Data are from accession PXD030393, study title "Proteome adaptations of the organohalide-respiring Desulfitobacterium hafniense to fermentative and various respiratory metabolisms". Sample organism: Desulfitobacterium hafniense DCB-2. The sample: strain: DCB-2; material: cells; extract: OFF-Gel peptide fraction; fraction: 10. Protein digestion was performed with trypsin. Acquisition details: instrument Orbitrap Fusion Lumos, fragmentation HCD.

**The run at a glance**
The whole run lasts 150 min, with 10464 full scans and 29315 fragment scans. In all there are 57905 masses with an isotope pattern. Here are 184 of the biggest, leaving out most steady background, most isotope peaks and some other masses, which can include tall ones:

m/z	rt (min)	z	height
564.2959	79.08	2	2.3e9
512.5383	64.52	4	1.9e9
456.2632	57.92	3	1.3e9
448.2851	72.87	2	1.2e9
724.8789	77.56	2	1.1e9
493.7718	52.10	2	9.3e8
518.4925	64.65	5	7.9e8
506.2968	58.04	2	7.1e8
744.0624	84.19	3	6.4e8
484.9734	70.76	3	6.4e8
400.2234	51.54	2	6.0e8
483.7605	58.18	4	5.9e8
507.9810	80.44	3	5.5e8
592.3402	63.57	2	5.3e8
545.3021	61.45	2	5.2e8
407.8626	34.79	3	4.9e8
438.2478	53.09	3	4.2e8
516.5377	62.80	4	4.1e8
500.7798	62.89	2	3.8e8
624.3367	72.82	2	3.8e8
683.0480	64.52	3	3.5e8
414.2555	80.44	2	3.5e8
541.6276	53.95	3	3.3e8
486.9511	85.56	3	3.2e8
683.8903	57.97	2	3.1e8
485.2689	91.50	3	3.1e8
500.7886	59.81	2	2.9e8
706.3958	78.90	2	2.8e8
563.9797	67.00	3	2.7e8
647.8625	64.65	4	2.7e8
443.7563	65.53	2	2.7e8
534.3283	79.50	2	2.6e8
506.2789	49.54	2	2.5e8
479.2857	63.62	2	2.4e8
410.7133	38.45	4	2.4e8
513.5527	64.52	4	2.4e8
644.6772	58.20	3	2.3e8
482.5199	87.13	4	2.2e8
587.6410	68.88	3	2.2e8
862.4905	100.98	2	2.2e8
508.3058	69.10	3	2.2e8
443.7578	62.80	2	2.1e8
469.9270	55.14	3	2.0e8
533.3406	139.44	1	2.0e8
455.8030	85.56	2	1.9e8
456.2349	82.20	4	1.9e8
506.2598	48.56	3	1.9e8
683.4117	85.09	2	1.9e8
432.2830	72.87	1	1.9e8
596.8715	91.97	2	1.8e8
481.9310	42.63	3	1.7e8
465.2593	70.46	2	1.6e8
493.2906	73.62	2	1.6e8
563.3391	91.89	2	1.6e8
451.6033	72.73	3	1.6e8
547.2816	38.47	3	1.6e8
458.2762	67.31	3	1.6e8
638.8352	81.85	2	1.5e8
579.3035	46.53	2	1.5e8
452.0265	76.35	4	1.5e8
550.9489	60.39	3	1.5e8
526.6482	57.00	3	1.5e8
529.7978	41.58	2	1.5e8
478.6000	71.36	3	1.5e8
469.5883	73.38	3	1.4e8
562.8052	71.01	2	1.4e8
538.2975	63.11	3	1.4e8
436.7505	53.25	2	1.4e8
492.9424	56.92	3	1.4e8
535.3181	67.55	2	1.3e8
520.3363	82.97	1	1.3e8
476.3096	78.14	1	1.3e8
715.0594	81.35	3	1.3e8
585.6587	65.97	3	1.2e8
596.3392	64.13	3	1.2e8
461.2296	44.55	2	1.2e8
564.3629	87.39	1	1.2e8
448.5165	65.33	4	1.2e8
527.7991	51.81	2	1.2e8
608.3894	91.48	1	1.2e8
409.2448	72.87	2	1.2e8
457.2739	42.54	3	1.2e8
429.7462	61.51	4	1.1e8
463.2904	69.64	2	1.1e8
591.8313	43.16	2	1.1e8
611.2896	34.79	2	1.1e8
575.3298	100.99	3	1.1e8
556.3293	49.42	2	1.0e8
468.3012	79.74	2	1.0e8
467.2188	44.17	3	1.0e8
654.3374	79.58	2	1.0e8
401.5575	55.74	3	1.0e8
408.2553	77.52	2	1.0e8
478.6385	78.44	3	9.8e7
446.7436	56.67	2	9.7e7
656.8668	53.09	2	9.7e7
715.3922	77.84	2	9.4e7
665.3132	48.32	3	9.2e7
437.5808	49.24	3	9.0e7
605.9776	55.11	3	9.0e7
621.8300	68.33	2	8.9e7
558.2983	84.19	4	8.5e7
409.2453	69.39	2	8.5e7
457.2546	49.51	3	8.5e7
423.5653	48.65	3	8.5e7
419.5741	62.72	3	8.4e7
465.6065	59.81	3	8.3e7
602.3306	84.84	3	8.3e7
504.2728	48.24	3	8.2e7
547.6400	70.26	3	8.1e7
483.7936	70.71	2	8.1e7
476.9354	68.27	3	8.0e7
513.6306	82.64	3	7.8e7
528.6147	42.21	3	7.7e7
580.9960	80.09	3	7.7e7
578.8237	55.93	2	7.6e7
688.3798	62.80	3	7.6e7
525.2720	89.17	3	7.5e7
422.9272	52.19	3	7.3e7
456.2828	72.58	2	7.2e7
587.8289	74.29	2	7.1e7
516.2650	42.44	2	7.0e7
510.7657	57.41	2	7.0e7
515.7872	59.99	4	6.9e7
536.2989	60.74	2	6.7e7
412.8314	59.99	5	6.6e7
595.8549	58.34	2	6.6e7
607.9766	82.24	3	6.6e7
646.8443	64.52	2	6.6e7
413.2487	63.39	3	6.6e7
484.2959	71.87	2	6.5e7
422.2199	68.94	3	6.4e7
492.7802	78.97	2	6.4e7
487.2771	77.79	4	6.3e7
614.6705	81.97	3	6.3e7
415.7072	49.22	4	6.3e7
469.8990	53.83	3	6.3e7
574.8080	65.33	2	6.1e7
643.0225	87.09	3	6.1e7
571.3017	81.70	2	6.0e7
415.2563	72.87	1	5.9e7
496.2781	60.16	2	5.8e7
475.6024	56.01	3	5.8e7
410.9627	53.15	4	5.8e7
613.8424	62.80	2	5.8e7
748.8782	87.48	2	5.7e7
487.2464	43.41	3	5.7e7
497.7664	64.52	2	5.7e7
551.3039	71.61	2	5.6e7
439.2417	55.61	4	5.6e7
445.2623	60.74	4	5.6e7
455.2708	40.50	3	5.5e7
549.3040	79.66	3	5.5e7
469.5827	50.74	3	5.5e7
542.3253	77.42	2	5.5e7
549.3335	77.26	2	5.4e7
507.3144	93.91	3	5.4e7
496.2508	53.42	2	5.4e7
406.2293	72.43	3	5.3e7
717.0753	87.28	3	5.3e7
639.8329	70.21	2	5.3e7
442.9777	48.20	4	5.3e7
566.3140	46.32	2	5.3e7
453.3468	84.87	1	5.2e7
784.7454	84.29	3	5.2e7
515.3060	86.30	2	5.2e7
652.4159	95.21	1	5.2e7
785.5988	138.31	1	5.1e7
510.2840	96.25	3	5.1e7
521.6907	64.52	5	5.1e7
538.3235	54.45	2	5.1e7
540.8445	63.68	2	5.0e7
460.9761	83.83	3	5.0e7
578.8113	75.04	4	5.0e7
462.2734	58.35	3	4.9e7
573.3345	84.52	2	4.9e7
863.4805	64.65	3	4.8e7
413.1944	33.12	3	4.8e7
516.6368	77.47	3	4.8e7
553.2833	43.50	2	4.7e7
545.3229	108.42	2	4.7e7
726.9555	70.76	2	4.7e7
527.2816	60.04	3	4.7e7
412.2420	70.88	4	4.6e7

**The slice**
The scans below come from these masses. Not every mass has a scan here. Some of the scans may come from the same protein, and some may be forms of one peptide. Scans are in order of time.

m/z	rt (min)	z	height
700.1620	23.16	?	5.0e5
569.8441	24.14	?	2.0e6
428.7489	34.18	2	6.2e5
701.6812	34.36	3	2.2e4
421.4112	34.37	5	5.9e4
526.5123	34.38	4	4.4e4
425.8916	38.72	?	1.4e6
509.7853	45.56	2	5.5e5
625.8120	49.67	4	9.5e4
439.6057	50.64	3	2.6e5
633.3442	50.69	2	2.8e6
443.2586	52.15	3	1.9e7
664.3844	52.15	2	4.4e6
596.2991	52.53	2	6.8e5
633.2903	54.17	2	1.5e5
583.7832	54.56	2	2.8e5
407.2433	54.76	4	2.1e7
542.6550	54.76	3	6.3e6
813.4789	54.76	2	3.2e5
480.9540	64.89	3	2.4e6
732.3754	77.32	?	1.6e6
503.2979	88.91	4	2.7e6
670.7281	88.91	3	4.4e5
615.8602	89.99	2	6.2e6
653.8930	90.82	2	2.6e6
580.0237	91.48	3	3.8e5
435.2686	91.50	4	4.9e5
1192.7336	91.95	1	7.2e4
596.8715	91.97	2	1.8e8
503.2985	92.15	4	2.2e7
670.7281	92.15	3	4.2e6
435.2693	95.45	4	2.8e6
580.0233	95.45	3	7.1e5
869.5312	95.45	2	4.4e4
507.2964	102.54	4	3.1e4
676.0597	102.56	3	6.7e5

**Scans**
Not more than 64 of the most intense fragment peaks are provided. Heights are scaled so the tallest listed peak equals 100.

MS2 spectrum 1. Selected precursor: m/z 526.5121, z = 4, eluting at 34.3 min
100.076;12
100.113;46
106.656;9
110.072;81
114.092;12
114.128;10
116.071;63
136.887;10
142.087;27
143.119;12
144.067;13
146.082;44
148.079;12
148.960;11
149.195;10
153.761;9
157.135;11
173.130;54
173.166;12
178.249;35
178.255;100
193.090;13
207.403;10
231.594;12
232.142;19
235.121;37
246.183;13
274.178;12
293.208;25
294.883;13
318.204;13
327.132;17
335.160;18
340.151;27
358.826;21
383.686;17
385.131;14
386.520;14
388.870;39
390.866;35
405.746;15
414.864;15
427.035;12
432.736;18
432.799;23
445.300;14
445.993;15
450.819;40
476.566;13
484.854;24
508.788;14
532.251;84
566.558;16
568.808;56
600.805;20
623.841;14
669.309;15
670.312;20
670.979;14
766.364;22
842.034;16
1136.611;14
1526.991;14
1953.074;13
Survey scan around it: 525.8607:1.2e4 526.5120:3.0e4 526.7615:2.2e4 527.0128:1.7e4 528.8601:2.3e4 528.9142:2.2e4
Top hit: (+229.16)-RGAVM(+15.99)NPNDHPHGGGEGR
P(correct): 75%
Not ruled out: none in contention
Source protein: Large ribosomal subunit protein uL2 (rplB, B8G1W9), if the peptide is right
Interpreted peaks: 232.142 -> y(2), 532.251 -> y(6), 669.309 -> y(7), 335.160 -> y(7)++, 766.364 -> y(8), 383.686 -> y(8)++, 340.151 -> y(10)+++, 600.805 -> b(9)++, 1136.611 -> b(9)-CH4SO, 327.132 -> int PND, 110.072 -> immonium H

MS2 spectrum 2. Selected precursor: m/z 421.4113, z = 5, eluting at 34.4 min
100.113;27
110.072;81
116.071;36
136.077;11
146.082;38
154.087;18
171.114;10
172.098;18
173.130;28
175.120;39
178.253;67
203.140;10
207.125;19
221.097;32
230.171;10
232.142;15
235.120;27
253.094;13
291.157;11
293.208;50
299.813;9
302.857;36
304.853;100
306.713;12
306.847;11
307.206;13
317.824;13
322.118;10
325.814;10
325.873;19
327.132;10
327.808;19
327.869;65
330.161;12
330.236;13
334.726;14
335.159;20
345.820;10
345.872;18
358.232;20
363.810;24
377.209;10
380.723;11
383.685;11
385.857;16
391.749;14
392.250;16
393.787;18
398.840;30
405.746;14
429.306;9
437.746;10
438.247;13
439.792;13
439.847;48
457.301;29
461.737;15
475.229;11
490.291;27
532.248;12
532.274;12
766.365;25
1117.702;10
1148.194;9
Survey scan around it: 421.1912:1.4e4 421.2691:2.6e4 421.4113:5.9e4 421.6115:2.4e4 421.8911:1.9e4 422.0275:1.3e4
Top hit: (+229.16)-RGAVM(+15.99)NPNDHPHGGGEGR
P(correct): 95%
Not ruled out: none in contention
Source protein: Large ribosomal subunit protein uL2 (rplB, B8G1W9)
Interpreted peaks: 175.120 -> y(1), 232.142 -> y(2), 475.229 -> y(5), 532.248 -> y(6), 335.159 -> y(7)++, 766.365 -> y(8), 383.685 -> y(8)++, 307.206 -> b(4)++, 380.723 -> b(5)++, 437.746 -> b(6)++, 110.072 -> immonium H, 230.171 -> tag ion

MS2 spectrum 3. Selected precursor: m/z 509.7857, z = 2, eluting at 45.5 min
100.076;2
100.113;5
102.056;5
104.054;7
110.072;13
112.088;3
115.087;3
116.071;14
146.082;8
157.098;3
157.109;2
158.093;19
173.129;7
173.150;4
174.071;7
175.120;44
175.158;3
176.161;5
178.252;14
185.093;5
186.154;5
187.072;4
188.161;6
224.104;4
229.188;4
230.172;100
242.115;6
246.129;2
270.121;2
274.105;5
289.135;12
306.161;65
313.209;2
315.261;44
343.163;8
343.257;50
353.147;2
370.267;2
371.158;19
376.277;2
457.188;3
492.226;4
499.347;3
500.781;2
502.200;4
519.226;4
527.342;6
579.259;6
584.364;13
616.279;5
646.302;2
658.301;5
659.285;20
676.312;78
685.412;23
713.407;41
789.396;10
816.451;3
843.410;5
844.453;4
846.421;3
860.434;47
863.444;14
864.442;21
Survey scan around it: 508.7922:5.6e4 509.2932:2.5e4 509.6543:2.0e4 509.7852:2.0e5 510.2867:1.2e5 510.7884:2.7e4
Top hit: (+229.16)-LPSGEMR
P(correct): 99%
Not ruled out: none in contention
Source protein: Large ribosomal subunit protein uL2 (rplB, B8G1W9)
Interpreted peaks: 175.120 -> y(1), 306.161 -> y(2), 492.226 -> y(4), 579.259 -> y(5), 676.312 -> y(6), 343.257 -> b(1), 527.342 -> b(3), 584.364 -> b(4), 713.407 -> b(5), 844.453 -> b(6), 157.109 -> y(1)-H2O, 158.093 -> y(1)-NH3, 289.135 -> y(2)-NH3, 658.301 -> y(6)-H2O, 659.285 -> y(6)-NH3, 315.261 -> a(1), 499.347 -> a(3), 685.412 -> a(5), 816.451 -> a(6), 500.781 -> prec-H2O++, 157.098 -> int PS-CO, 185.093 -> int PS, 187.072 -> int GE, 224.104 -> int PSG-H2O, 242.115 -> int PSG, 274.105 -> int SGE, 371.158 -> int PSGE, 502.200 -> int PSGEM, 102.056 -> immonium E, 104.054 -> immonium M, 112.088 -> immonium R-NH3, 230.172 -> tag ion

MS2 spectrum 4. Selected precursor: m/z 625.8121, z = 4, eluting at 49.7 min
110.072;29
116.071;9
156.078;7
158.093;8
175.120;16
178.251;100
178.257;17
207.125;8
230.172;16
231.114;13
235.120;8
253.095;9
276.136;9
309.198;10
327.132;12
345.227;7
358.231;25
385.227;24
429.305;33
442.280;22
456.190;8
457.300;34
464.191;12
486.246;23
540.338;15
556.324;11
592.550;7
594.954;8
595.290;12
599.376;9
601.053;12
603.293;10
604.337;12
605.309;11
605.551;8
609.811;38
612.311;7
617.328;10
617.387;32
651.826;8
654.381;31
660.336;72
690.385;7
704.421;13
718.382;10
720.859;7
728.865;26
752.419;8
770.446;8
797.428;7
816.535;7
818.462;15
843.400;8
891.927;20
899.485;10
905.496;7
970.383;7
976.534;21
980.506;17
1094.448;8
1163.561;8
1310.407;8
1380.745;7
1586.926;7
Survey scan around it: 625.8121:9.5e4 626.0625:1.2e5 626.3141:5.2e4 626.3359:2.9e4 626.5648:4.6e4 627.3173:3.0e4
Top hit: (+229.16)-GAVM(+15.99)NPNDHPH(+15.99)GGGEGRNPIGR
P(correct): 35%
Not ruled out: (+229.16)-GAVM(+15.99)NPNDHP(+15.99)HGGGEGRNPIGR - 35%
The site of the modification is ambiguous.
Source protein: Large ribosomal subunit protein uL2 (rplB, B8G1W9), if the peptide is right
Interpreted peaks (best match): 175.120 -> y(1), 345.227 -> y(3), 442.280 -> y(4), 556.324 -> y(5), 385.227 -> y(7)++, 660.336 -> y(13)++, 728.865 -> y(14)++, 486.246 -> y(14)+++, 843.400 -> y(16)++, 891.927 -> y(17)++, 594.954 -> y(17)+++, 358.231 -> b(2), 457.300 -> b(3), 604.337 -> b(4), 718.382 -> b(5), 1163.561 -> b(21)++, 158.093 -> y(1)-NH3, 752.419 -> y(7)-NH3, 603.293 -> y(12)-NH3++, 651.826 -> y(13)-NH3++, 540.338 -> b(4)-CH4SO, 654.381 -> b(5)-CH4SO, 797.428 -> b(6)-H2O, 980.506 -> b(8)-CH4SO, 429.305 -> a(3), 690.385 -> a(5), 609.811 -> prec-CH4SO++++, 207.125 -> int HP-CO, 235.120 -> int HP, 253.095 -> int DH, 327.132 -> int PND, 464.191 -> int PNDH, 110.072 -> immonium H, 230.172 -> tag ion, 595.290 -> y(17)+++ iso1

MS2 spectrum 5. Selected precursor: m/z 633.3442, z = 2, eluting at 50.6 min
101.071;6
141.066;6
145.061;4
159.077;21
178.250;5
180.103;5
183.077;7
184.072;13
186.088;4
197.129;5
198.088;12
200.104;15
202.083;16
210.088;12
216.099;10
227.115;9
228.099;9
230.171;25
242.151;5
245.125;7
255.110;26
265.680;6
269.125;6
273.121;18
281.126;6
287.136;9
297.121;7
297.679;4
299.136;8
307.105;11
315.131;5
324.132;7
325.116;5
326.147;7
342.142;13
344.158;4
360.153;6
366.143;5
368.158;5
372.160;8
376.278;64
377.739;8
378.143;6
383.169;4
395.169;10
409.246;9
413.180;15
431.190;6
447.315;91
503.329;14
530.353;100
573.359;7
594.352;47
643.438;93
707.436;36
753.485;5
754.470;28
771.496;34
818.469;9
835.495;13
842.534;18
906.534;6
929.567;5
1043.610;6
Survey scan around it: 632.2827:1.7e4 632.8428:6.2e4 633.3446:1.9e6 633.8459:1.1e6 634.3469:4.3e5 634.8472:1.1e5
Top hit: SAGGSAQLM(+15.99)AK(+229.16)
P(correct): 99%
Not ruled out: none in contention
Source protein: Large ribosomal subunit protein uL2 (rplB, B8G1W9)
Interpreted peaks: 376.278 -> y(1), 447.315 -> y(2), 594.352 -> y(3), 707.436 -> y(4), 835.495 -> y(5), 906.534 -> y(6), 159.077 -> b(2), 216.099 -> b(3), 273.121 -> b(4), 360.153 -> b(5), 431.190 -> b(6), 530.353 -> y(3)-CH4SO, 643.438 -> y(4)-CH4SO, 771.496 -> y(5)-CH4SO, 818.469 -> y(5)-NH3, 842.534 -> y(6)-CH4SO, 929.567 -> y(7)-CH4SO, 1043.610 -> y(9)-CH4SO, 141.066 -> b(2)-H2O, 198.088 -> b(3)-H2O, 255.110 -> b(4)-H2O, 342.142 -> b(5)-H2O, 413.180 -> b(6)-H2O, 245.125 -> a(4), 145.061 -> int GS, 184.072 -> int GGS-H2O, 186.088 -> int AGG, 200.104 -> int AQ, 202.083 -> int GGS, 242.151 -> int QL, 269.125 -> int SAQ-H2O, 287.136 -> int SAQ, 344.158 -> int GSAQ, 101.071 -> immonium Q, 230.171 -> tag ion

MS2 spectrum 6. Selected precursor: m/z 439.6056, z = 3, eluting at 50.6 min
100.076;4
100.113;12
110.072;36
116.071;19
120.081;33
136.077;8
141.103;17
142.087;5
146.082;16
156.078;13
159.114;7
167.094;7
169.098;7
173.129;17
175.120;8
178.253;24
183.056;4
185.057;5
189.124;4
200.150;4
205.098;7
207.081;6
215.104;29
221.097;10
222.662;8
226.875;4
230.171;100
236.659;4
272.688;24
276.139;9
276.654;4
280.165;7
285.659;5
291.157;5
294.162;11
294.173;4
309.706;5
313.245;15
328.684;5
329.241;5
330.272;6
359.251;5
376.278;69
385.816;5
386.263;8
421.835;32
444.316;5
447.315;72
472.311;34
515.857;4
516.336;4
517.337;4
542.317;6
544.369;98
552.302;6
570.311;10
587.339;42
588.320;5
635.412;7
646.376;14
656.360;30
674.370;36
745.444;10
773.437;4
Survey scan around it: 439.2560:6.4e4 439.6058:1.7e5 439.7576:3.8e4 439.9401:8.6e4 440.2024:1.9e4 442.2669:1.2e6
Top hit: NK(+229.16)DSVPAK(+229.16)
P(correct): 99%
Not ruled out: none in contention
Source protein: Large ribosomal subunit protein uL2 (rplB, B8G1W9)
Interpreted peaks: 376.278 -> y(1), 447.315 -> y(2), 544.369 -> y(3), 272.688 -> y(3)++, 472.311 -> b(2), 236.659 -> b(2)++, 587.339 -> b(3), 294.173 -> b(3)++, 674.370 -> b(4), 773.437 -> b(5), 359.251 -> y(1)-NH3, 570.311 -> b(3)-NH3, 285.659 -> b(3)-NH3++, 656.360 -> b(4)-H2O, 328.684 -> b(4)-H2O++, 444.316 -> a(2), 646.376 -> a(4), 745.444 -> a(5), 141.103 -> int PA-CO, 169.098 -> int PA, 230.171 -> tag ion

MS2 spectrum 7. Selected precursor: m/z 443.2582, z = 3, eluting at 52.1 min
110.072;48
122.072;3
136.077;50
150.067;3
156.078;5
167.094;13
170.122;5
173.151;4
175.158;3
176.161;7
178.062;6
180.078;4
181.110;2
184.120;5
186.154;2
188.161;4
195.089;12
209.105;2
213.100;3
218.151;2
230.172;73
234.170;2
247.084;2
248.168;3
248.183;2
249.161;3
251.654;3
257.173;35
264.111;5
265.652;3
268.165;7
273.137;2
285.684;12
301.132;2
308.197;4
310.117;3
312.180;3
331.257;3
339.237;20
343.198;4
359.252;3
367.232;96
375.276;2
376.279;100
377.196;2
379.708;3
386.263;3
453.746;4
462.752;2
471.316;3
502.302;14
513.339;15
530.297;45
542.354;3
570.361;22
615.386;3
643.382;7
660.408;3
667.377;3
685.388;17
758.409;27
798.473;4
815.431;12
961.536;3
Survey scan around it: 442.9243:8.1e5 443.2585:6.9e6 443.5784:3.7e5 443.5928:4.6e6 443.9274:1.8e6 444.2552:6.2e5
Top hit: (+229.16)-HYLDGHK(+229.16)
P(correct): 99%
Not ruled out: none in contention
Source protein: Large ribosomal subunit protein uL2 (rplB, B8G1W9)
Interpreted peaks: 376.279 -> y(1), 513.339 -> y(2), 257.173 -> y(2)++, 570.361 -> y(3), 285.684 -> y(3)++, 685.388 -> y(4), 343.198 -> y(4)++, 798.473 -> y(5), 961.536 -> y(6), 367.232 -> b(1), 184.120 -> b(1)++, 530.297 -> b(2), 265.652 -> b(2)++, 643.382 -> b(3), 758.409 -> b(4), 379.708 -> b(4)++, 815.431 -> b(5), 359.252 -> y(1)-NH3, 667.377 -> y(4)-H2O, 339.237 -> a(1), 502.302 -> a(2), 615.386 -> a(3), 167.094 -> int GH-CO, 195.089 -> int GH, 310.117 -> int DGH, 110.072 -> immonium H, 136.077 -> immonium Y, 230.172 -> tag ion

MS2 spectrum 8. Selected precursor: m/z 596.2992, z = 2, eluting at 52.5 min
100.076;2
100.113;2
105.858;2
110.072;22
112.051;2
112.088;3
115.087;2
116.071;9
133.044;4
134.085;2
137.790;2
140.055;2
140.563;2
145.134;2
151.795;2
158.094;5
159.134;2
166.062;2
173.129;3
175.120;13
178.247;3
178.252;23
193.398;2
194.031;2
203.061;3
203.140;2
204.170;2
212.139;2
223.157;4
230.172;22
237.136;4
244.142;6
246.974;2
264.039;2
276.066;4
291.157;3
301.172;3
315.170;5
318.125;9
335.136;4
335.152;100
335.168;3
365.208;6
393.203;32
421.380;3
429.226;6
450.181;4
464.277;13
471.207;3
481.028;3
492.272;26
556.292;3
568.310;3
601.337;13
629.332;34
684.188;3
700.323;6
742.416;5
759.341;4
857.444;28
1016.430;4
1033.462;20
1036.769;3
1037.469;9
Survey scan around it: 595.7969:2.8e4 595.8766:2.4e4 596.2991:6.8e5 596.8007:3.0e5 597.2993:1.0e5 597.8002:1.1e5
Top hit: (+229.16)-M(+31.99)VHIDC(+57.02)R
P(correct): 90%
Not ruled out: none in contention
Source protein: Large ribosomal subunit protein uL2 (rplB, B8G1W9)
Interpreted peaks: 175.120 -> y(1), 335.152 -> y(2), 450.181 -> y(3), 700.323 -> y(5), 393.203 -> b(1), 492.272 -> b(2), 629.332 -> b(3), 742.416 -> b(4), 857.444 -> b(5), 429.226 -> b(5)++, 158.094 -> y(1)-NH3, 318.125 -> y(2)-NH3, 365.208 -> a(1), 464.277 -> a(2), 601.337 -> a(3), 237.136 -> int VH, 276.066 -> int DC(+57.02), 110.072 -> immonium H, 112.088 -> immonium R-NH3, 133.044 -> immonium C(cam), 230.172 -> tag ion

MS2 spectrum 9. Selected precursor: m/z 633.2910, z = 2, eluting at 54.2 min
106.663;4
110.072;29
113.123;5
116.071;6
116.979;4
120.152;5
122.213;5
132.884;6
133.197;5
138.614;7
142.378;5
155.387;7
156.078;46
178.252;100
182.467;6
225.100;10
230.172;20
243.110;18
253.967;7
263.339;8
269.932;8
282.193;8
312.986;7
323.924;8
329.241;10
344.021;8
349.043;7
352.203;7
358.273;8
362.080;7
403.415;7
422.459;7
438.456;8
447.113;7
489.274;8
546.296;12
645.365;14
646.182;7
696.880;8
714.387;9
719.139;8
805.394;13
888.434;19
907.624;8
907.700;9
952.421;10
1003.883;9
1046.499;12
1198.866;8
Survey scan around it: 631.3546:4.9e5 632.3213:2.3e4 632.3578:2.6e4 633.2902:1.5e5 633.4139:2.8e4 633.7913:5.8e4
Top hit: (+229.16)-VC(+57.02)GVC(+57.02)M(+15.99)ASH
P(correct): 99%
Not ruled out: none in contention
Source protein: Nickel-dependent hydrogenase large subunit (Dhaf_3270, B8G2D8)
Interpreted peaks: 156.078 -> y(1), 243.110 -> y(2), 329.241 -> b(1), 489.274 -> b(2), 546.296 -> b(3), 645.365 -> b(4), 805.394 -> b(5), 952.421 -> b(6), 225.100 -> y(2)-H2O, 888.434 -> b(6)-CH4SO, 1046.499 -> b(8)-CH4SO, 110.072 -> immonium H, 230.172 -> tag ion

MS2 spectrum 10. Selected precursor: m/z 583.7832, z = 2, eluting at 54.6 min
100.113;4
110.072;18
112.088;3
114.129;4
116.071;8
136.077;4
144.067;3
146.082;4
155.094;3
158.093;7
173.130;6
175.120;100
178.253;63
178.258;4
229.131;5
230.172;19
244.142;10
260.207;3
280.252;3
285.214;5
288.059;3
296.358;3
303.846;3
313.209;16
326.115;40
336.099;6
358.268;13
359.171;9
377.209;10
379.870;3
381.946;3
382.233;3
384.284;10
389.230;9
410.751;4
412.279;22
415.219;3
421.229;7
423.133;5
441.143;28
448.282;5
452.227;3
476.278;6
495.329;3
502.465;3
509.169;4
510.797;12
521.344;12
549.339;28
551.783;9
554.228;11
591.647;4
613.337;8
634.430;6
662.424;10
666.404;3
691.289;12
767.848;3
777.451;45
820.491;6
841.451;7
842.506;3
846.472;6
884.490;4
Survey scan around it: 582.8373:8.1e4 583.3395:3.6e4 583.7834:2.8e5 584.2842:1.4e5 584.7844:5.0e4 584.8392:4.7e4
Top hit: (+229.16)-M(+15.99)VHIDC(+47.98)R
P(correct): 90%
Not ruled out: none in contention
Source protein: Large ribosomal subunit protein uL2 (rplB, B8G1W9)
Interpreted peaks: 175.120 -> y(1), 326.115 -> y(2), 441.143 -> y(3), 554.228 -> y(4), 691.289 -> y(5), 377.209 -> b(1), 476.278 -> b(2), 613.337 -> b(3), 841.451 -> b(5), 421.229 -> b(5)++, 158.093 -> y(1)-NH3, 423.133 -> y(3)-H2O, 412.279 -> b(2)-CH4SO, 549.339 -> b(3)-CH4SO, 662.424 -> b(4)-CH4SO, 777.451 -> b(5)-CH4SO, 448.282 -> a(2), 551.783 -> prec-CH4SO++, 110.072 -> immonium H, 112.088 -> immonium R-NH3, 230.172 -> tag ion

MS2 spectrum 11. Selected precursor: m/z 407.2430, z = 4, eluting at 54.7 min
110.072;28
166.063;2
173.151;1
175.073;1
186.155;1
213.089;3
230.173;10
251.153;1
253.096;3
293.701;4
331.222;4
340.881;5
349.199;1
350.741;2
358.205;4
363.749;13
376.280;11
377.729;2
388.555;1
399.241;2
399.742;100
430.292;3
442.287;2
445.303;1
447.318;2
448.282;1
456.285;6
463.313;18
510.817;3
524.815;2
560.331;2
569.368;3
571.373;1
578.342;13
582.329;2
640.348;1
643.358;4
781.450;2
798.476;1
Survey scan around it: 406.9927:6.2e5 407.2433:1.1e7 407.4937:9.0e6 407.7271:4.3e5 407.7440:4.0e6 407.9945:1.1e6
Top hit: (+229.16)-TVRPDIHDSK(+229.16)
P(correct): 99%
Not ruled out: none in contention
Source protein: Nickel-dependent hydrogenase large subunit (Dhaf_3270, B8G2D8)
Interpreted peaks: 376.280 -> y(1), 463.313 -> y(2), 578.342 -> y(3), 358.205 -> y(4)++, 331.222 -> b(1), 430.292 -> b(2), 293.701 -> b(3)++, 798.476 -> b(5), 399.742 -> b(5)++, 456.285 -> b(6)++, 524.815 -> b(7)++, 582.329 -> b(8)++, 388.555 -> b(8)+++, 445.303 -> y(2)-H2O, 560.331 -> y(3)-H2O, 349.199 -> y(4)-H2O++, 569.368 -> b(3)-NH3, 781.450 -> b(5)-NH3, 213.089 -> int PD, 251.153 -> int IH, 253.096 -> int HD, 110.072 -> immonium H, 230.173 -> tag ion

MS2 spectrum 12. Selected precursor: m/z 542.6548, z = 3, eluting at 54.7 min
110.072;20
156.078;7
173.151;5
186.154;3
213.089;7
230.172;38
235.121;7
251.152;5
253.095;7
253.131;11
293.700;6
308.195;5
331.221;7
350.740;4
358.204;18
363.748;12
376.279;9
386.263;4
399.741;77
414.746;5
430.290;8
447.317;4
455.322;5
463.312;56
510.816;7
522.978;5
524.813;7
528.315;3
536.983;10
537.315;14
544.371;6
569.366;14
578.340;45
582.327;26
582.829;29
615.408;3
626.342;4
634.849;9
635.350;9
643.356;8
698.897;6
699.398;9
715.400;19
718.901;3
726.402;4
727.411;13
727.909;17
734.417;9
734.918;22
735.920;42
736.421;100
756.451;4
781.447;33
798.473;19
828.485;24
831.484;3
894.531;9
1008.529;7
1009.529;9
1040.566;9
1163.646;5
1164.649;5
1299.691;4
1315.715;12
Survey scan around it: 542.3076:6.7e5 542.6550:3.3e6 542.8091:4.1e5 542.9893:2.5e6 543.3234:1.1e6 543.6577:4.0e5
Same neutral mass as scan 11, in a different charge state and at about the same time. The peaks in common include that scan's b(5), b(5)++, b(7)++, b(8)++, y(1), y(2), y(3) and y(4)++.
Top hit: (+229.16)-TVRPDIHDSK(+229.16)
P(correct): 99%
Not ruled out: none in contention
Source protein: Nickel-dependent hydrogenase large subunit (Dhaf_3270, B8G2D8)
Interpreted peaks: 376.279 -> y(1), 463.312 -> y(2), 578.340 -> y(3), 715.400 -> y(4), 358.204 -> y(4)++, 828.485 -> y(5), 414.746 -> y(5)++, 1040.566 -> y(7), 331.221 -> b(1), 430.290 -> b(2), 293.700 -> b(3)++, 798.473 -> b(5), 399.741 -> b(5)++, 524.813 -> b(7)++, 1163.646 -> b(8), 582.327 -> b(8)++, 569.366 -> b(3)-NH3, 781.447 -> b(5)-NH3, 894.531 -> b(6)-NH3, 536.983 -> prec-NH3+++, 213.089 -> int PD, 251.152 -> int IH, 253.095 -> int HD, 110.072 -> immonium H, 230.172 -> tag ion, 537.315 -> prec-NH3+++ iso1, 582.829 -> b(8)++ iso1, 1164.649 -> b(8) iso1

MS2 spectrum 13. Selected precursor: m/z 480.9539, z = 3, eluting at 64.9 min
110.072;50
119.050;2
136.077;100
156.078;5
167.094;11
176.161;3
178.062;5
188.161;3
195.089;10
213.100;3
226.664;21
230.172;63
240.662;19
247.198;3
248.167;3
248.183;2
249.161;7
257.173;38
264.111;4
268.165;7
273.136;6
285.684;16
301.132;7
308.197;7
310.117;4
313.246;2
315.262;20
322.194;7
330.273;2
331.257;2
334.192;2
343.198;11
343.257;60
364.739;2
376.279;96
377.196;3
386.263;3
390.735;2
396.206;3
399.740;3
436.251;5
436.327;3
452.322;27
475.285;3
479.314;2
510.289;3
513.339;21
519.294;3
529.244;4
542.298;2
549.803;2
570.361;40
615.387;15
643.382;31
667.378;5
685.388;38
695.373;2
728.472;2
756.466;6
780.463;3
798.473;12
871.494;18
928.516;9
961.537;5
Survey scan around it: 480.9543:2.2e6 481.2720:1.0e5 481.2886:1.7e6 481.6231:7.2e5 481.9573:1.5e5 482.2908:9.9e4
Relative to scan 7, this peptide measures about 113.09 Da heavier. The peaks in common include scan 7's y(2), y(2)++, y(3), y(3)++, y(4), y(4)++, y(5) and y(6). Shifted by that mass, divided by the ion's charge: that scan's b(1)++ to 240.662 (b(2)++ here), b(2) to 643.382 (b(3) here), b(2)++ to 322.194 (b(3)++ here), b(3) to 756.466 (b(4) here), b(4) to 871.494 (b(5) here).
Top hit: (+229.16)-LHYLDGHK(+229.16)
P(correct): 99%
Not ruled out: none in contention
Source protein: Large ribosomal subunit protein uL2 (rplB, B8G1W9)
Interpreted peaks: 376.279 -> y(1), 513.339 -> y(2), 257.173 -> y(2)++, 570.361 -> y(3), 285.684 -> y(3)++, 685.388 -> y(4), 343.198 -> y(4)++, 798.473 -> y(5), 399.740 -> y(5)++, 961.537 -> y(6), 549.803 -> y(7)++, 343.257 -> b(1), 240.662 -> b(2)++, 643.382 -> b(3), 322.194 -> b(3)++, 756.466 -> b(4), 871.494 -> b(5), 436.251 -> b(5)++, 928.516 -> b(6), 667.378 -> y(4)-H2O, 334.192 -> y(4)-H2O++, 780.463 -> y(5)-H2O, 390.735 -> y(5)-H2O++, 315.262 -> a(1), 452.322 -> a(2), 615.387 -> a(3), 728.472 -> a(4), 167.094 -> int GH-CO, 195.089 -> int GH, 273.136 -> int HY-CO, 301.132 -> int HY, 310.117 -> int DGH, 529.244 -> int HYLD, 110.072 -> immonium H, 136.077 -> immonium Y, 230.172 -> tag ion

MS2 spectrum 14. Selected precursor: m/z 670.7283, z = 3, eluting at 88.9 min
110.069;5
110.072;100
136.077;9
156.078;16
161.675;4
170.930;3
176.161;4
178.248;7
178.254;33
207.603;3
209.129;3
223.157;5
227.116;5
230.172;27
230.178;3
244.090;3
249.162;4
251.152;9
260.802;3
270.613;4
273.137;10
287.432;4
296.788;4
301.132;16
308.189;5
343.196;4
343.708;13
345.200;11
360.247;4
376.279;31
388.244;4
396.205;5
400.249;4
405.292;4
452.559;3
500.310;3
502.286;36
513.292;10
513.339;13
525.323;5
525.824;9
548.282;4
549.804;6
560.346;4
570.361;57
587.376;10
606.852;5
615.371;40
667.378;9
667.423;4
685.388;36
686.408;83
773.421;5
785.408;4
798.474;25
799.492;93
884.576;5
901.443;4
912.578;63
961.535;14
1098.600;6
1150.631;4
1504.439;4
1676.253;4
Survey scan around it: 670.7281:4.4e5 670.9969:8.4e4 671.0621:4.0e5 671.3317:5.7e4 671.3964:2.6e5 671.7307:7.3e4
Relative to scan 13, this peptide measures about 569.32 Da heavier. Recurring here: that scan's y(1), y(2), y(3), y(4), y(4)++, y(5), y(6) and y(7)++. Moved by the same mass, divided by the ion's charge: that scan's b(1) to 912.578 (b(7) here), b(2)++ to 525.323 (b(8)++ here), b(3)++ to 606.852 (b(9)++ here).
Top hit: (+229.16)-SANIALLHYLDGHK(+229.16)
P(correct): 99%
Not ruled out: none in contention
Source protein: Large ribosomal subunit protein uL2 (rplB, B8G1W9)
Interpreted peaks: 376.279 -> y(1), 513.339 -> y(2), 570.361 -> y(3), 685.388 -> y(4), 343.196 -> y(4)++, 798.474 -> y(5), 961.535 -> y(6), 1098.600 -> y(7), 549.804 -> y(7)++, 388.244 -> b(2), 502.286 -> b(3), 615.371 -> b(4), 686.408 -> b(5), 799.492 -> b(6), 912.578 -> b(7), 525.323 -> b(8)++, 606.852 -> b(9)++, 667.378 -> y(4)-H2O, 360.247 -> a(2), 587.376 -> a(4), 223.157 -> int LH-CO, 251.152 -> int LH, 273.137 -> int HY-CO, 301.132 -> int HY, 110.072 -> immonium H, 136.077 -> immonium Y, 230.172 -> tag ion

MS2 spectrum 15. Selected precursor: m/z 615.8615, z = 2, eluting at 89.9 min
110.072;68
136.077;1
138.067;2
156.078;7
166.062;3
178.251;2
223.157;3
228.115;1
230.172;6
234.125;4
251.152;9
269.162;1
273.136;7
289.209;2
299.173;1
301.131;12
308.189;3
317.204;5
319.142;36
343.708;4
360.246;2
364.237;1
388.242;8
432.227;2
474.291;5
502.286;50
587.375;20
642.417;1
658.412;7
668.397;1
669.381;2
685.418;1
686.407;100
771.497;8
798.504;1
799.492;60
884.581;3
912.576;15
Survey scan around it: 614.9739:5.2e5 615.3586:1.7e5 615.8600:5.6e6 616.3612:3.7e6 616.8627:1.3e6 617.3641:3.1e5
Against scan 14, the neutral mass is about 779.45 Da lighter. Shared peaks include scan 14's b(2), b(3), b(5), b(6) and b(7). Shifted by that mass: that scan's y(7) to 319.142 (y(2) here).
Top hit: (+229.16)-SANIALLHY
P(correct): 99%
Not ruled out: none in contention
Source protein: Large ribosomal subunit protein uL2 (rplB, B8G1W9)
Interpreted peaks: 319.142 -> y(2), 432.227 -> y(3), 317.204 -> b(1), 388.242 -> b(2), 502.286 -> b(3), 686.407 -> b(5), 799.492 -> b(6), 912.576 -> b(7), 301.131 -> y(2)-H2O, 668.397 -> b(5)-H2O, 669.381 -> b(5)-NH3, 289.209 -> a(1), 360.246 -> a(2), 474.291 -> a(3), 658.412 -> a(5), 771.497 -> a(6), 884.581 -> a(7), 223.157 -> int LH-CO, 251.152 -> int LH, 299.173 -> int ANI, 364.237 -> int LLH, 110.072 -> immonium H, 136.077 -> immonium Y, 230.172 -> tag ion

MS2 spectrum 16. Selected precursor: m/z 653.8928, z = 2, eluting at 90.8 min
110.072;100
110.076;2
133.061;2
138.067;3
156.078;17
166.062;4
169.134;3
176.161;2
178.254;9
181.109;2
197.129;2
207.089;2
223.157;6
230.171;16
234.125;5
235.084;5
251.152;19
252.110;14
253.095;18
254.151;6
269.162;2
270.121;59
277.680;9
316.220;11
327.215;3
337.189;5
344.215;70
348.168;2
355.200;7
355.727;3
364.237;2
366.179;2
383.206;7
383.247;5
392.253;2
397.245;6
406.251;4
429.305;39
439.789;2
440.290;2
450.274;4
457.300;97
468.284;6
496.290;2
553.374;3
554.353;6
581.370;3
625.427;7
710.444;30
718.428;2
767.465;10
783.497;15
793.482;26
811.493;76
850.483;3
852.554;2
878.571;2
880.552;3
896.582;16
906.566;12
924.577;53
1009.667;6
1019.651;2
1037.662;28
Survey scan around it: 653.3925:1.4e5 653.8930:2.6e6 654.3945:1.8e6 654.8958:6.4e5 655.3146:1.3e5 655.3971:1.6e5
Top hit: (+229.16)-NIPVGTLLHN
P(correct): 99%
Not ruled out: none in contention
Source protein: Large ribosomal subunit protein uL2 (rplB, B8G1W9)
Interpreted peaks: 133.061 -> y(1), 270.121 -> y(2), 383.206 -> y(3), 496.290 -> y(4), 850.483 -> y(8), 344.215 -> b(1), 457.300 -> b(2), 554.353 -> b(3), 710.444 -> b(5), 811.493 -> b(6), 924.577 -> b(7), 1037.662 -> b(8), 252.110 -> y(2)-H2O, 253.095 -> y(2)-NH3, 366.179 -> y(3)-NH3, 793.482 -> b(6)-H2O, 906.566 -> b(7)-H2O, 1019.651 -> b(8)-H2O, 316.220 -> a(1), 429.305 -> a(2), 783.497 -> a(6), 896.582 -> a(7), 1009.667 -> a(8), 169.134 -> int PV-CO, 197.129 -> int PV, 223.157 -> int LH-CO, 251.152 -> int LH, 254.151 -> int PVG, 355.200 -> int PVGT, 364.237 -> int LLH, 468.284 -> int PVGTL, 581.370 -> int PVGTLL, 110.072 -> immonium H, 230.171 -> tag ion

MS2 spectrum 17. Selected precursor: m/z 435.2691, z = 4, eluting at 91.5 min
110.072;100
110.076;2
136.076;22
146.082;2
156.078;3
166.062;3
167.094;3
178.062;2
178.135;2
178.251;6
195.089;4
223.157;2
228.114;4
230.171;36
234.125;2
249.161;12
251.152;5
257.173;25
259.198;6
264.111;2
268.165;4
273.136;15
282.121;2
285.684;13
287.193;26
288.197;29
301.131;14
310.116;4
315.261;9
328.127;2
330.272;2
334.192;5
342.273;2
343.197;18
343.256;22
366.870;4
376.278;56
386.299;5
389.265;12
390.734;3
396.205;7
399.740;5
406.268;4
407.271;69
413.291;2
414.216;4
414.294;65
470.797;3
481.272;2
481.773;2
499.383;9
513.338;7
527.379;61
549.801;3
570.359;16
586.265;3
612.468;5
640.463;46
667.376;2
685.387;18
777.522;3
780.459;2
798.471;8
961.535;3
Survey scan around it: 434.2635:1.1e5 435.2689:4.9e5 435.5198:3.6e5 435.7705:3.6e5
Relative to scan 14, the neutral mass is about 272.12 Da lighter. Shared peaks include scan 14's y(1), y(2), y(3), y(4), y(4)++, y(5), y(6) and y(7)++. Shifted by that mass, divided by the ion's charge: that scan's b(4) to 343.256 (b(1) here), b(5) to 414.294 (b(2) here), b(6) to 527.379 (b(3) here), b(7) to 640.463 (b(4) here), b(8)++ to 389.265 (b(5)++ here).
Top hit: (+229.16)-IALLHYLDGHK(+229.16)
P(correct): 99%
Not ruled out: none in contention
Source protein: Large ribosomal subunit protein uL2 (rplB, B8G1W9)
Interpreted peaks: 376.278 -> y(1), 513.338 -> y(2), 257.173 -> y(2)++, 570.359 -> y(3), 285.684 -> y(3)++, 685.387 -> y(4), 343.197 -> y(4)++, 798.471 -> y(5), 399.740 -> y(5)++, 961.535 -> y(6), 481.272 -> y(6)++, 549.801 -> y(7)++, 366.870 -> y(7)+++, 343.256 -> b(1), 414.294 -> b(2), 527.379 -> b(3), 640.463 -> b(4), 777.522 -> b(5), 389.265 -> b(5)++, 470.797 -> b(6)++, 667.376 -> y(4)-H2O, 334.192 -> y(4)-H2O++, 780.459 -> y(5)-H2O, 390.734 -> y(5)-H2O++, 315.261 -> a(1), 386.299 -> a(2), 499.383 -> a(3), 612.468 -> a(4), 167.094 -> int GH-CO, 195.089 -> int GH, 223.157 -> int LH-CO, 251.152 -> int LH, 273.136 -> int HY-CO, 301.131 -> int HY, 310.116 -> int DGH, 414.216 -> int LHY, 110.072 -> immonium H, 136.076 -> immonium Y, 230.171 -> tag ion, 481.773 -> y(6)++ iso1

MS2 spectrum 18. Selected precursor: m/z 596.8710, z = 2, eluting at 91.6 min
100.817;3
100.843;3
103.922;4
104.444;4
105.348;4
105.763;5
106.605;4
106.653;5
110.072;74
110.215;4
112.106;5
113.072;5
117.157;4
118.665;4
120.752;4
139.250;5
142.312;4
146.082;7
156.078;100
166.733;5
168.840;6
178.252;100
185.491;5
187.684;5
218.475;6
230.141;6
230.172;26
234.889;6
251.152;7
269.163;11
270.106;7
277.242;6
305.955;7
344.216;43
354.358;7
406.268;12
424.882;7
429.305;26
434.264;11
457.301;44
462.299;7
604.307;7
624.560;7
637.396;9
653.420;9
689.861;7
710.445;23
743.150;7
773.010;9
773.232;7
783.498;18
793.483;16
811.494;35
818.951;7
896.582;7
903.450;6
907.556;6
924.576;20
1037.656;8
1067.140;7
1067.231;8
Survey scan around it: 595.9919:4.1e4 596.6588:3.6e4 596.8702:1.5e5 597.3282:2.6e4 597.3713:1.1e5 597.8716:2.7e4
Relative to scan 16, the neutral mass is about 114.04 Da lighter. The peaks in common include scan 16's b(1), b(2), b(5), b(6), b(7) and b(8). Moved by the same mass: scan 16's y(2) to 156.078 (y(1) here), y(3) to 269.163 (y(2) here).
Top hit: (+229.16)-NIPVGTLLH
P(correct): 99%
Not ruled out: none in contention
Source protein: Large ribosomal subunit protein uL2 (rplB, B8G1W9)
Interpreted peaks: 156.078 -> y(1), 269.163 -> y(2), 344.216 -> b(1), 457.301 -> b(2), 653.420 -> b(4), 710.445 -> b(5), 811.494 -> b(6), 924.576 -> b(7), 1037.656 -> b(8), 251.152 -> y(2)-H2O, 793.483 -> b(6)-H2O, 907.556 -> b(7)-NH3, 429.305 -> a(2), 783.498 -> a(6), 896.582 -> a(7), 110.072 -> immonium H, 230.172 -> tag ion

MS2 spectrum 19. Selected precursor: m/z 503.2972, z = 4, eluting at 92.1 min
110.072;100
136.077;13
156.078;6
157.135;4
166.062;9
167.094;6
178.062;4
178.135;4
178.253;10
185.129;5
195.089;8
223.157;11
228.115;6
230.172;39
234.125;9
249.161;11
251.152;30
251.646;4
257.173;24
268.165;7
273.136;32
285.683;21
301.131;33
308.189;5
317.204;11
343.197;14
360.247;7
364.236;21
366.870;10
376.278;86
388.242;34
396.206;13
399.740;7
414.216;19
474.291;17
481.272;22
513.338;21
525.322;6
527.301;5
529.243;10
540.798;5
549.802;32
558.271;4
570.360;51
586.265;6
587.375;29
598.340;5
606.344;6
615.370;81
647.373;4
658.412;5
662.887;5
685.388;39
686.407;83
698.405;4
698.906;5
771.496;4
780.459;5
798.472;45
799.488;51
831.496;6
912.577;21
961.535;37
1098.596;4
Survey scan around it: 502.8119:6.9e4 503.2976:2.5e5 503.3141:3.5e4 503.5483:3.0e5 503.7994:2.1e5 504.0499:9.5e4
The same neutral mass as scan 14, at another charge, but 3 min later. The peaks in common include scan 14's y(2), y(3), y(4), y(4)++, y(5), y(6), y(7) and y(7)++.
Top hit: (+229.16)-SANIALLHYLDGHK(+229.16)
P(correct): 99%
Not ruled out: none in contention
Source protein: Large ribosomal subunit protein uL2 (rplB, B8G1W9)
Interpreted peaks: 376.278 -> y(1), 513.338 -> y(2), 257.173 -> y(2)++, 570.360 -> y(3), 285.683 -> y(3)++, 685.388 -> y(4), 343.197 -> y(4)++, 798.472 -> y(5), 399.740 -> y(5)++, 961.535 -> y(6), 481.272 -> y(6)++, 1098.596 -> y(7), 549.802 -> y(7)++, 366.870 -> y(7)+++, 606.344 -> y(8)++, 662.887 -> y(9)++, 698.405 -> y(10)++, 317.204 -> b(1), 388.242 -> b(2), 615.370 -> b(4), 686.407 -> b(5), 799.488 -> b(6), 912.577 -> b(7), 525.322 -> b(8)++, 780.459 -> y(5)-H2O, 540.798 -> y(7)-H2O++, 598.340 -> b(4)-NH3, 360.247 -> a(2), 474.291 -> a(3), 587.375 -> a(4), 658.412 -> a(5), 771.496 -> a(6), 157.135 -> int IA-CO, 167.094 -> int GH-CO, 185.129 -> int IA, 195.089 -> int GH, 223.157 -> int LH-CO, 251.152 -> int LH, 273.136 -> int HY-CO, 301.131 -> int HY, 364.236 -> int LLH, 414.216 -> int LHY, 527.301 -> int LLHY, 529.243 -> int HYLD, 110.072 -> immonium H, 136.077 -> immonium Y, 230.172 -> tag ion, 698.906 -> y(10)++ iso1

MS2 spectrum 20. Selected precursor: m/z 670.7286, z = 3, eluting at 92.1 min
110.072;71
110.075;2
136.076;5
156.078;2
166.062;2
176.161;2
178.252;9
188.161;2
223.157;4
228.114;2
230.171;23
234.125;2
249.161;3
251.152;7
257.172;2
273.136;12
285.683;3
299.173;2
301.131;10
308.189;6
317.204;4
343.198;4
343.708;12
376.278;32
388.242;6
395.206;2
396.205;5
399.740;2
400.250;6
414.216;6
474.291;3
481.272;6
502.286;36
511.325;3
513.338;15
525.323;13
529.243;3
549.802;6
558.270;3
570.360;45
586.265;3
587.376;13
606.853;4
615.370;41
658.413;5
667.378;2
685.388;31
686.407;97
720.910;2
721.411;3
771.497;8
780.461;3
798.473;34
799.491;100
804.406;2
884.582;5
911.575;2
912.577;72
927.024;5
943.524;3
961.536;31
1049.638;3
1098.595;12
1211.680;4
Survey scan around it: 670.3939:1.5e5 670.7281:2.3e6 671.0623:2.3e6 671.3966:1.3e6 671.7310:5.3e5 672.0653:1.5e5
Same precursor as scan 14, but 3 min later. Recurring here: scan 14's y(2), y(3), y(4), y(4)++, y(5), y(6), y(7) and y(7)++.
Top hit: (+229.16)-SANIALLHYLDGHK(+229.16)
P(correct): 99%
Not ruled out: none in contention
Source protein: Large ribosomal subunit protein uL2 (rplB, B8G1W9)
Interpreted peaks: 376.278 -> y(1), 513.338 -> y(2), 257.172 -> y(2)++, 570.360 -> y(3), 285.683 -> y(3)++, 685.388 -> y(4), 343.198 -> y(4)++, 798.473 -> y(5), 399.740 -> y(5)++, 961.536 -> y(6), 481.272 -> y(6)++, 1098.595 -> y(7), 549.802 -> y(7)++, 1211.680 -> y(8), 317.204 -> b(1), 388.242 -> b(2), 502.286 -> b(3), 615.370 -> b(4), 686.407 -> b(5), 799.491 -> b(6), 912.577 -> b(7), 1049.638 -> b(8), 525.323 -> b(8)++, 606.853 -> b(9)++, 720.910 -> b(11)++, 667.378 -> y(4)-H2O, 780.461 -> y(5)-H2O, 943.524 -> y(6)-H2O, 474.291 -> a(3), 587.376 -> a(4), 658.413 -> a(5), 771.497 -> a(6), 884.582 -> a(7), 223.157 -> int LH-CO, 251.152 -> int LH, 273.136 -> int HY-CO, 299.173 -> int ANI, 301.131 -> int HY, 414.216 -> int LHY, 529.243 -> int HYLD, 110.072 -> immonium H, 136.076 -> immonium Y, 230.171 -> tag ion, 721.411 -> b(11)++ iso1

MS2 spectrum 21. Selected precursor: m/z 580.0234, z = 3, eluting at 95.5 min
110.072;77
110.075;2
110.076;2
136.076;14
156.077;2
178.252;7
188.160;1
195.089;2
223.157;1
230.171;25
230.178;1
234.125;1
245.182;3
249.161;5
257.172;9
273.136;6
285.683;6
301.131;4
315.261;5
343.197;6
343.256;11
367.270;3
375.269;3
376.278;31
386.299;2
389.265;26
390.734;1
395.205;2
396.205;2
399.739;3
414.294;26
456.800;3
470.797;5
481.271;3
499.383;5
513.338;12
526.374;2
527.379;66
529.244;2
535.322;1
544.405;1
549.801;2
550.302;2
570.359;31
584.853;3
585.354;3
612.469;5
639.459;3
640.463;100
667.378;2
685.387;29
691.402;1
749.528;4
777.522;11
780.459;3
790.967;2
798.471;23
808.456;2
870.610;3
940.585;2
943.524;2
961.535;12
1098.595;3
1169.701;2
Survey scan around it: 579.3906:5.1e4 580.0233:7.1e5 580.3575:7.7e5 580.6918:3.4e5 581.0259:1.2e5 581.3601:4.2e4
Same neutral mass as scan 17, at another charge, but 4 min later. Shared peaks include scan 17's y(3)++, y(4), y(4)++, y(5), y(5)++, y(6), y(6)++ and y(7)++.
Top hit: (+229.16)-IALLHYLDGHK(+229.16)
P(correct): 99%
Not ruled out: none in contention
Source protein: Large ribosomal subunit protein uL2 (rplB, B8G1W9)
Interpreted peaks: 376.278 -> y(1), 513.338 -> y(2), 257.172 -> y(2)++, 570.359 -> y(3), 285.683 -> y(3)++, 685.387 -> y(4), 343.197 -> y(4)++, 798.471 -> y(5), 399.739 -> y(5)++, 961.535 -> y(6), 481.271 -> y(6)++, 1098.595 -> y(7), 549.801 -> y(7)++, 343.256 -> b(1), 414.294 -> b(2), 527.379 -> b(3), 640.463 -> b(4), 777.522 -> b(5), 389.265 -> b(5)++, 940.585 -> b(6), 470.797 -> b(6)++, 584.853 -> b(8)++, 667.378 -> y(4)-H2O, 780.459 -> y(5)-H2O, 390.734 -> y(5)-H2O++, 943.524 -> y(6)-H2O, 315.261 -> a(1), 386.299 -> a(2), 499.383 -> a(3), 612.469 -> a(4), 749.528 -> a(5), 195.089 -> int GH, 273.136 -> int HY-CO, 301.131 -> int HY, 529.244 -> int HYLD, 110.072 -> immonium H, 136.076 -> immonium Y, 230.171 -> tag ion, 550.302 -> y(7)++ iso1, 585.354 -> b(8)++ iso1

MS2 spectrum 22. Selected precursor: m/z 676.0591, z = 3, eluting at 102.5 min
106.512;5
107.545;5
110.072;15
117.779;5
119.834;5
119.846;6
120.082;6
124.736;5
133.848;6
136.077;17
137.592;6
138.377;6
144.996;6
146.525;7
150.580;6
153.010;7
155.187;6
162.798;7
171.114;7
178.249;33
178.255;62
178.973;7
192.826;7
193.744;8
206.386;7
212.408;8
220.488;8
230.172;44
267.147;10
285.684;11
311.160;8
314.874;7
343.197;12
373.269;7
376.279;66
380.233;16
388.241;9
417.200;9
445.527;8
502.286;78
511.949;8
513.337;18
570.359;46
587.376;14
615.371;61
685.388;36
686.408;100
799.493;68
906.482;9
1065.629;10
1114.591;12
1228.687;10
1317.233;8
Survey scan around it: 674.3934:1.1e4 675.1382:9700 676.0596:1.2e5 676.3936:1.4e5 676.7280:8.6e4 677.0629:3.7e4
Compared with scan 20, the neutral mass is about 15.99 Da heavier. Shared peaks include that scan's b(5), b(6), y(1), y(2), y(3), y(3)++, y(4) and y(4)++. Moved by the same mass: scan 20's b(8) to 1065.629, y(7) to 1114.591.
Top hit: (+229.16)-SANIALLH(+15.99)YLDGHK(+229.16)
P(correct): 90%
Not ruled out: none in contention
Source protein: Large ribosomal subunit protein uL2 (rplB, B8G1W9)
Interpreted peaks: 376.279 -> y(1), 513.337 -> y(2), 570.359 -> y(3), 285.684 -> y(3)++, 685.388 -> y(4), 343.197 -> y(4)++, 1114.591 -> y(7), 388.241 -> b(2), 502.286 -> b(3), 615.371 -> b(4), 686.408 -> b(5), 799.493 -> b(6), 1065.629 -> b(8), 1228.687 -> b(9), 587.376 -> a(4), 267.147 -> int LH(+15.99), 380.233 -> int LLH(+15.99), 110.072 -> immonium H, 136.077 -> immonium Y, 230.172 -> tag ion

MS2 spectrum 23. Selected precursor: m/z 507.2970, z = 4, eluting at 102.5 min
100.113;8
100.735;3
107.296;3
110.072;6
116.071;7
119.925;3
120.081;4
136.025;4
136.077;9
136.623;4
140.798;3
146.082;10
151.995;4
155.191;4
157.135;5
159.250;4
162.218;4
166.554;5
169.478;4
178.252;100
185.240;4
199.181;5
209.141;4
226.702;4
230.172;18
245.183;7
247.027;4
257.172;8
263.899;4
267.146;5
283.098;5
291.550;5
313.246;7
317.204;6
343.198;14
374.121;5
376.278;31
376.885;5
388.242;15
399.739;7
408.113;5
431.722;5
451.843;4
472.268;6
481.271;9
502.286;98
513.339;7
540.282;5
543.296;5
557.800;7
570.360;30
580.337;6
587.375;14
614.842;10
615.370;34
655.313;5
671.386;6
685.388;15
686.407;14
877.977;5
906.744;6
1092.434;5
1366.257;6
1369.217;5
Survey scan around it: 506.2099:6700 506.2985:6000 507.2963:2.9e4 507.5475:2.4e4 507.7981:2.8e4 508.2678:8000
Same neutral mass as scan 22, at another charge and at about the same time. Recurring here: scan 22's b(3), b(4), b(5), y(1), y(2), y(3), y(4) and y(4)++.
Top hit: (+229.16)-SANIALLH(+15.99)YLDGHK(+229.16)
P(correct): 90%
Not ruled out: none in contention
Source protein: Large ribosomal subunit protein uL2 (rplB, B8G1W9)
Interpreted peaks: 376.278 -> y(1), 513.339 -> y(2), 257.172 -> y(2)++, 570.360 -> y(3), 685.388 -> y(4), 343.198 -> y(4)++, 399.739 -> y(5)++, 481.271 -> y(6)++, 557.800 -> y(7)++, 317.204 -> b(1), 388.242 -> b(2), 502.286 -> b(3), 615.370 -> b(4), 686.407 -> b(5), 472.268 -> y(6)-H2O++, 587.375 -> a(4), 267.146 -> int LH(+15.99), 543.296 -> int LLH(+15.99)Y, 110.072 -> immonium H, 136.077 -> immonium Y, 230.172 -> tag ion

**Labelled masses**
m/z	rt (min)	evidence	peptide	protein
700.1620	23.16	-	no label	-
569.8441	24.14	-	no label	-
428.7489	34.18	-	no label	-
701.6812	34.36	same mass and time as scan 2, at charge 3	(+229.16)-RGAVM(+15.99)NPNDHPHGGGEGR	rplB
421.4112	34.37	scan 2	(+229.16)-RGAVM(+15.99)NPNDHPHGGGEGR	rplB
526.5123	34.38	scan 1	(+229.16)-RGAVM(+15.99)NPNDHPHGGGEGR (uncertain)	rplB, if the peptide is right
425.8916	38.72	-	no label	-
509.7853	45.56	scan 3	(+229.16)-LPSGEMR	rplB
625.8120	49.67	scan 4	(+229.16)-GAVM(+15.99)NPNDHPH(+15.99)GGGEGRNPIGR (only a guess)	rplB, if the peptide is right
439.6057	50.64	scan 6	NK(+229.16)DSVPAK(+229.16)	rplB
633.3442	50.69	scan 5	SAGGSAQLM(+15.99)AK(+229.16)	rplB
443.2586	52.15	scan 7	(+229.16)-HYLDGHK(+229.16)	rplB
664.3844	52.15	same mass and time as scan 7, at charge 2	(+229.16)-HYLDGHK(+229.16)	rplB
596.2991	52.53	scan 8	(+229.16)-M(+31.99)VHIDC(+57.02)R	rplB
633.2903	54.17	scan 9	(+229.16)-VC(+57.02)GVC(+57.02)M(+15.99)ASH	Nickel-dependent hydrogenase large subunit (B8G2D8)
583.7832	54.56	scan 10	(+229.16)-M(+15.99)VHIDC(+47.98)R	rplB
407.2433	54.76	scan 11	(+229.16)-TVRPDIHDSK(+229.16)	Nickel-dependent hydrogenase large subunit (B8G2D8)
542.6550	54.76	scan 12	(+229.16)-TVRPDIHDSK(+229.16)	Nickel-dependent hydrogenase large subunit (B8G2D8)
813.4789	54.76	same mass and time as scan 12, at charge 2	(+229.16)-TVRPDIHDSK(+229.16)	Nickel-dependent hydrogenase large subunit (B8G2D8)
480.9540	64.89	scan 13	(+229.16)-LHYLDGHK(+229.16)	rplB
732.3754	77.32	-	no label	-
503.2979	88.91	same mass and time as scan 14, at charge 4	(+229.16)-SANIALLHYLDGHK(+229.16)	rplB
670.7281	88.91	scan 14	(+229.16)-SANIALLHYLDGHK(+229.16)	rplB
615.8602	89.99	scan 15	(+229.16)-SANIALLHY	rplB
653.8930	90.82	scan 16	(+229.16)-NIPVGTLLHN	rplB
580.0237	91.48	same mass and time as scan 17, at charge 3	(+229.16)-IALLHYLDGHK(+229.16)	rplB
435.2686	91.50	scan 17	(+229.16)-IALLHYLDGHK(+229.16)	rplB
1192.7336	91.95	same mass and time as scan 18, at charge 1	(+229.16)-NIPVGTLLH	rplB
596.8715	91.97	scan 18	(+229.16)-NIPVGTLLH	rplB
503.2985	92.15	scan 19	(+229.16)-SANIALLHYLDGHK(+229.16)	rplB
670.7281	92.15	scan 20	(+229.16)-SANIALLHYLDGHK(+229.16)	rplB
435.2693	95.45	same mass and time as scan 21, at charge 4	(+229.16)-IALLHYLDGHK(+229.16)	rplB
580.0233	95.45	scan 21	(+229.16)-IALLHYLDGHK(+229.16)	rplB
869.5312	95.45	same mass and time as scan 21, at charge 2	(+229.16)-IALLHYLDGHK(+229.16)	rplB
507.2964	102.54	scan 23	(+229.16)-SANIALLH(+15.99)YLDGHK(+229.16)	rplB
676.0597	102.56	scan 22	(+229.16)-SANIALLH(+15.99)YLDGHK(+229.16)	rplB

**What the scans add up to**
- Scans 2, 3, 5, 6, 7, 8, 10, 13, 14, 15, 16, 17, 18, 19, 20, 21, 22 and 23: 12 peptides of Large ribosomal subunit protein uL2 (rplB, B8G1W9). These scans cover residues 70-77, 88-101, 134-143, 157-167, 176-189 and 221-238 of its 276 residues. Scans 1 and 4 may belong here too.
- Scans 9, 11 and 12: 2 peptides of Nickel-dependent hydrogenase large subunit (Dhaf_3270, B8G2D8). These scans cover residues 60-68 and 406-415 of its 517 residues.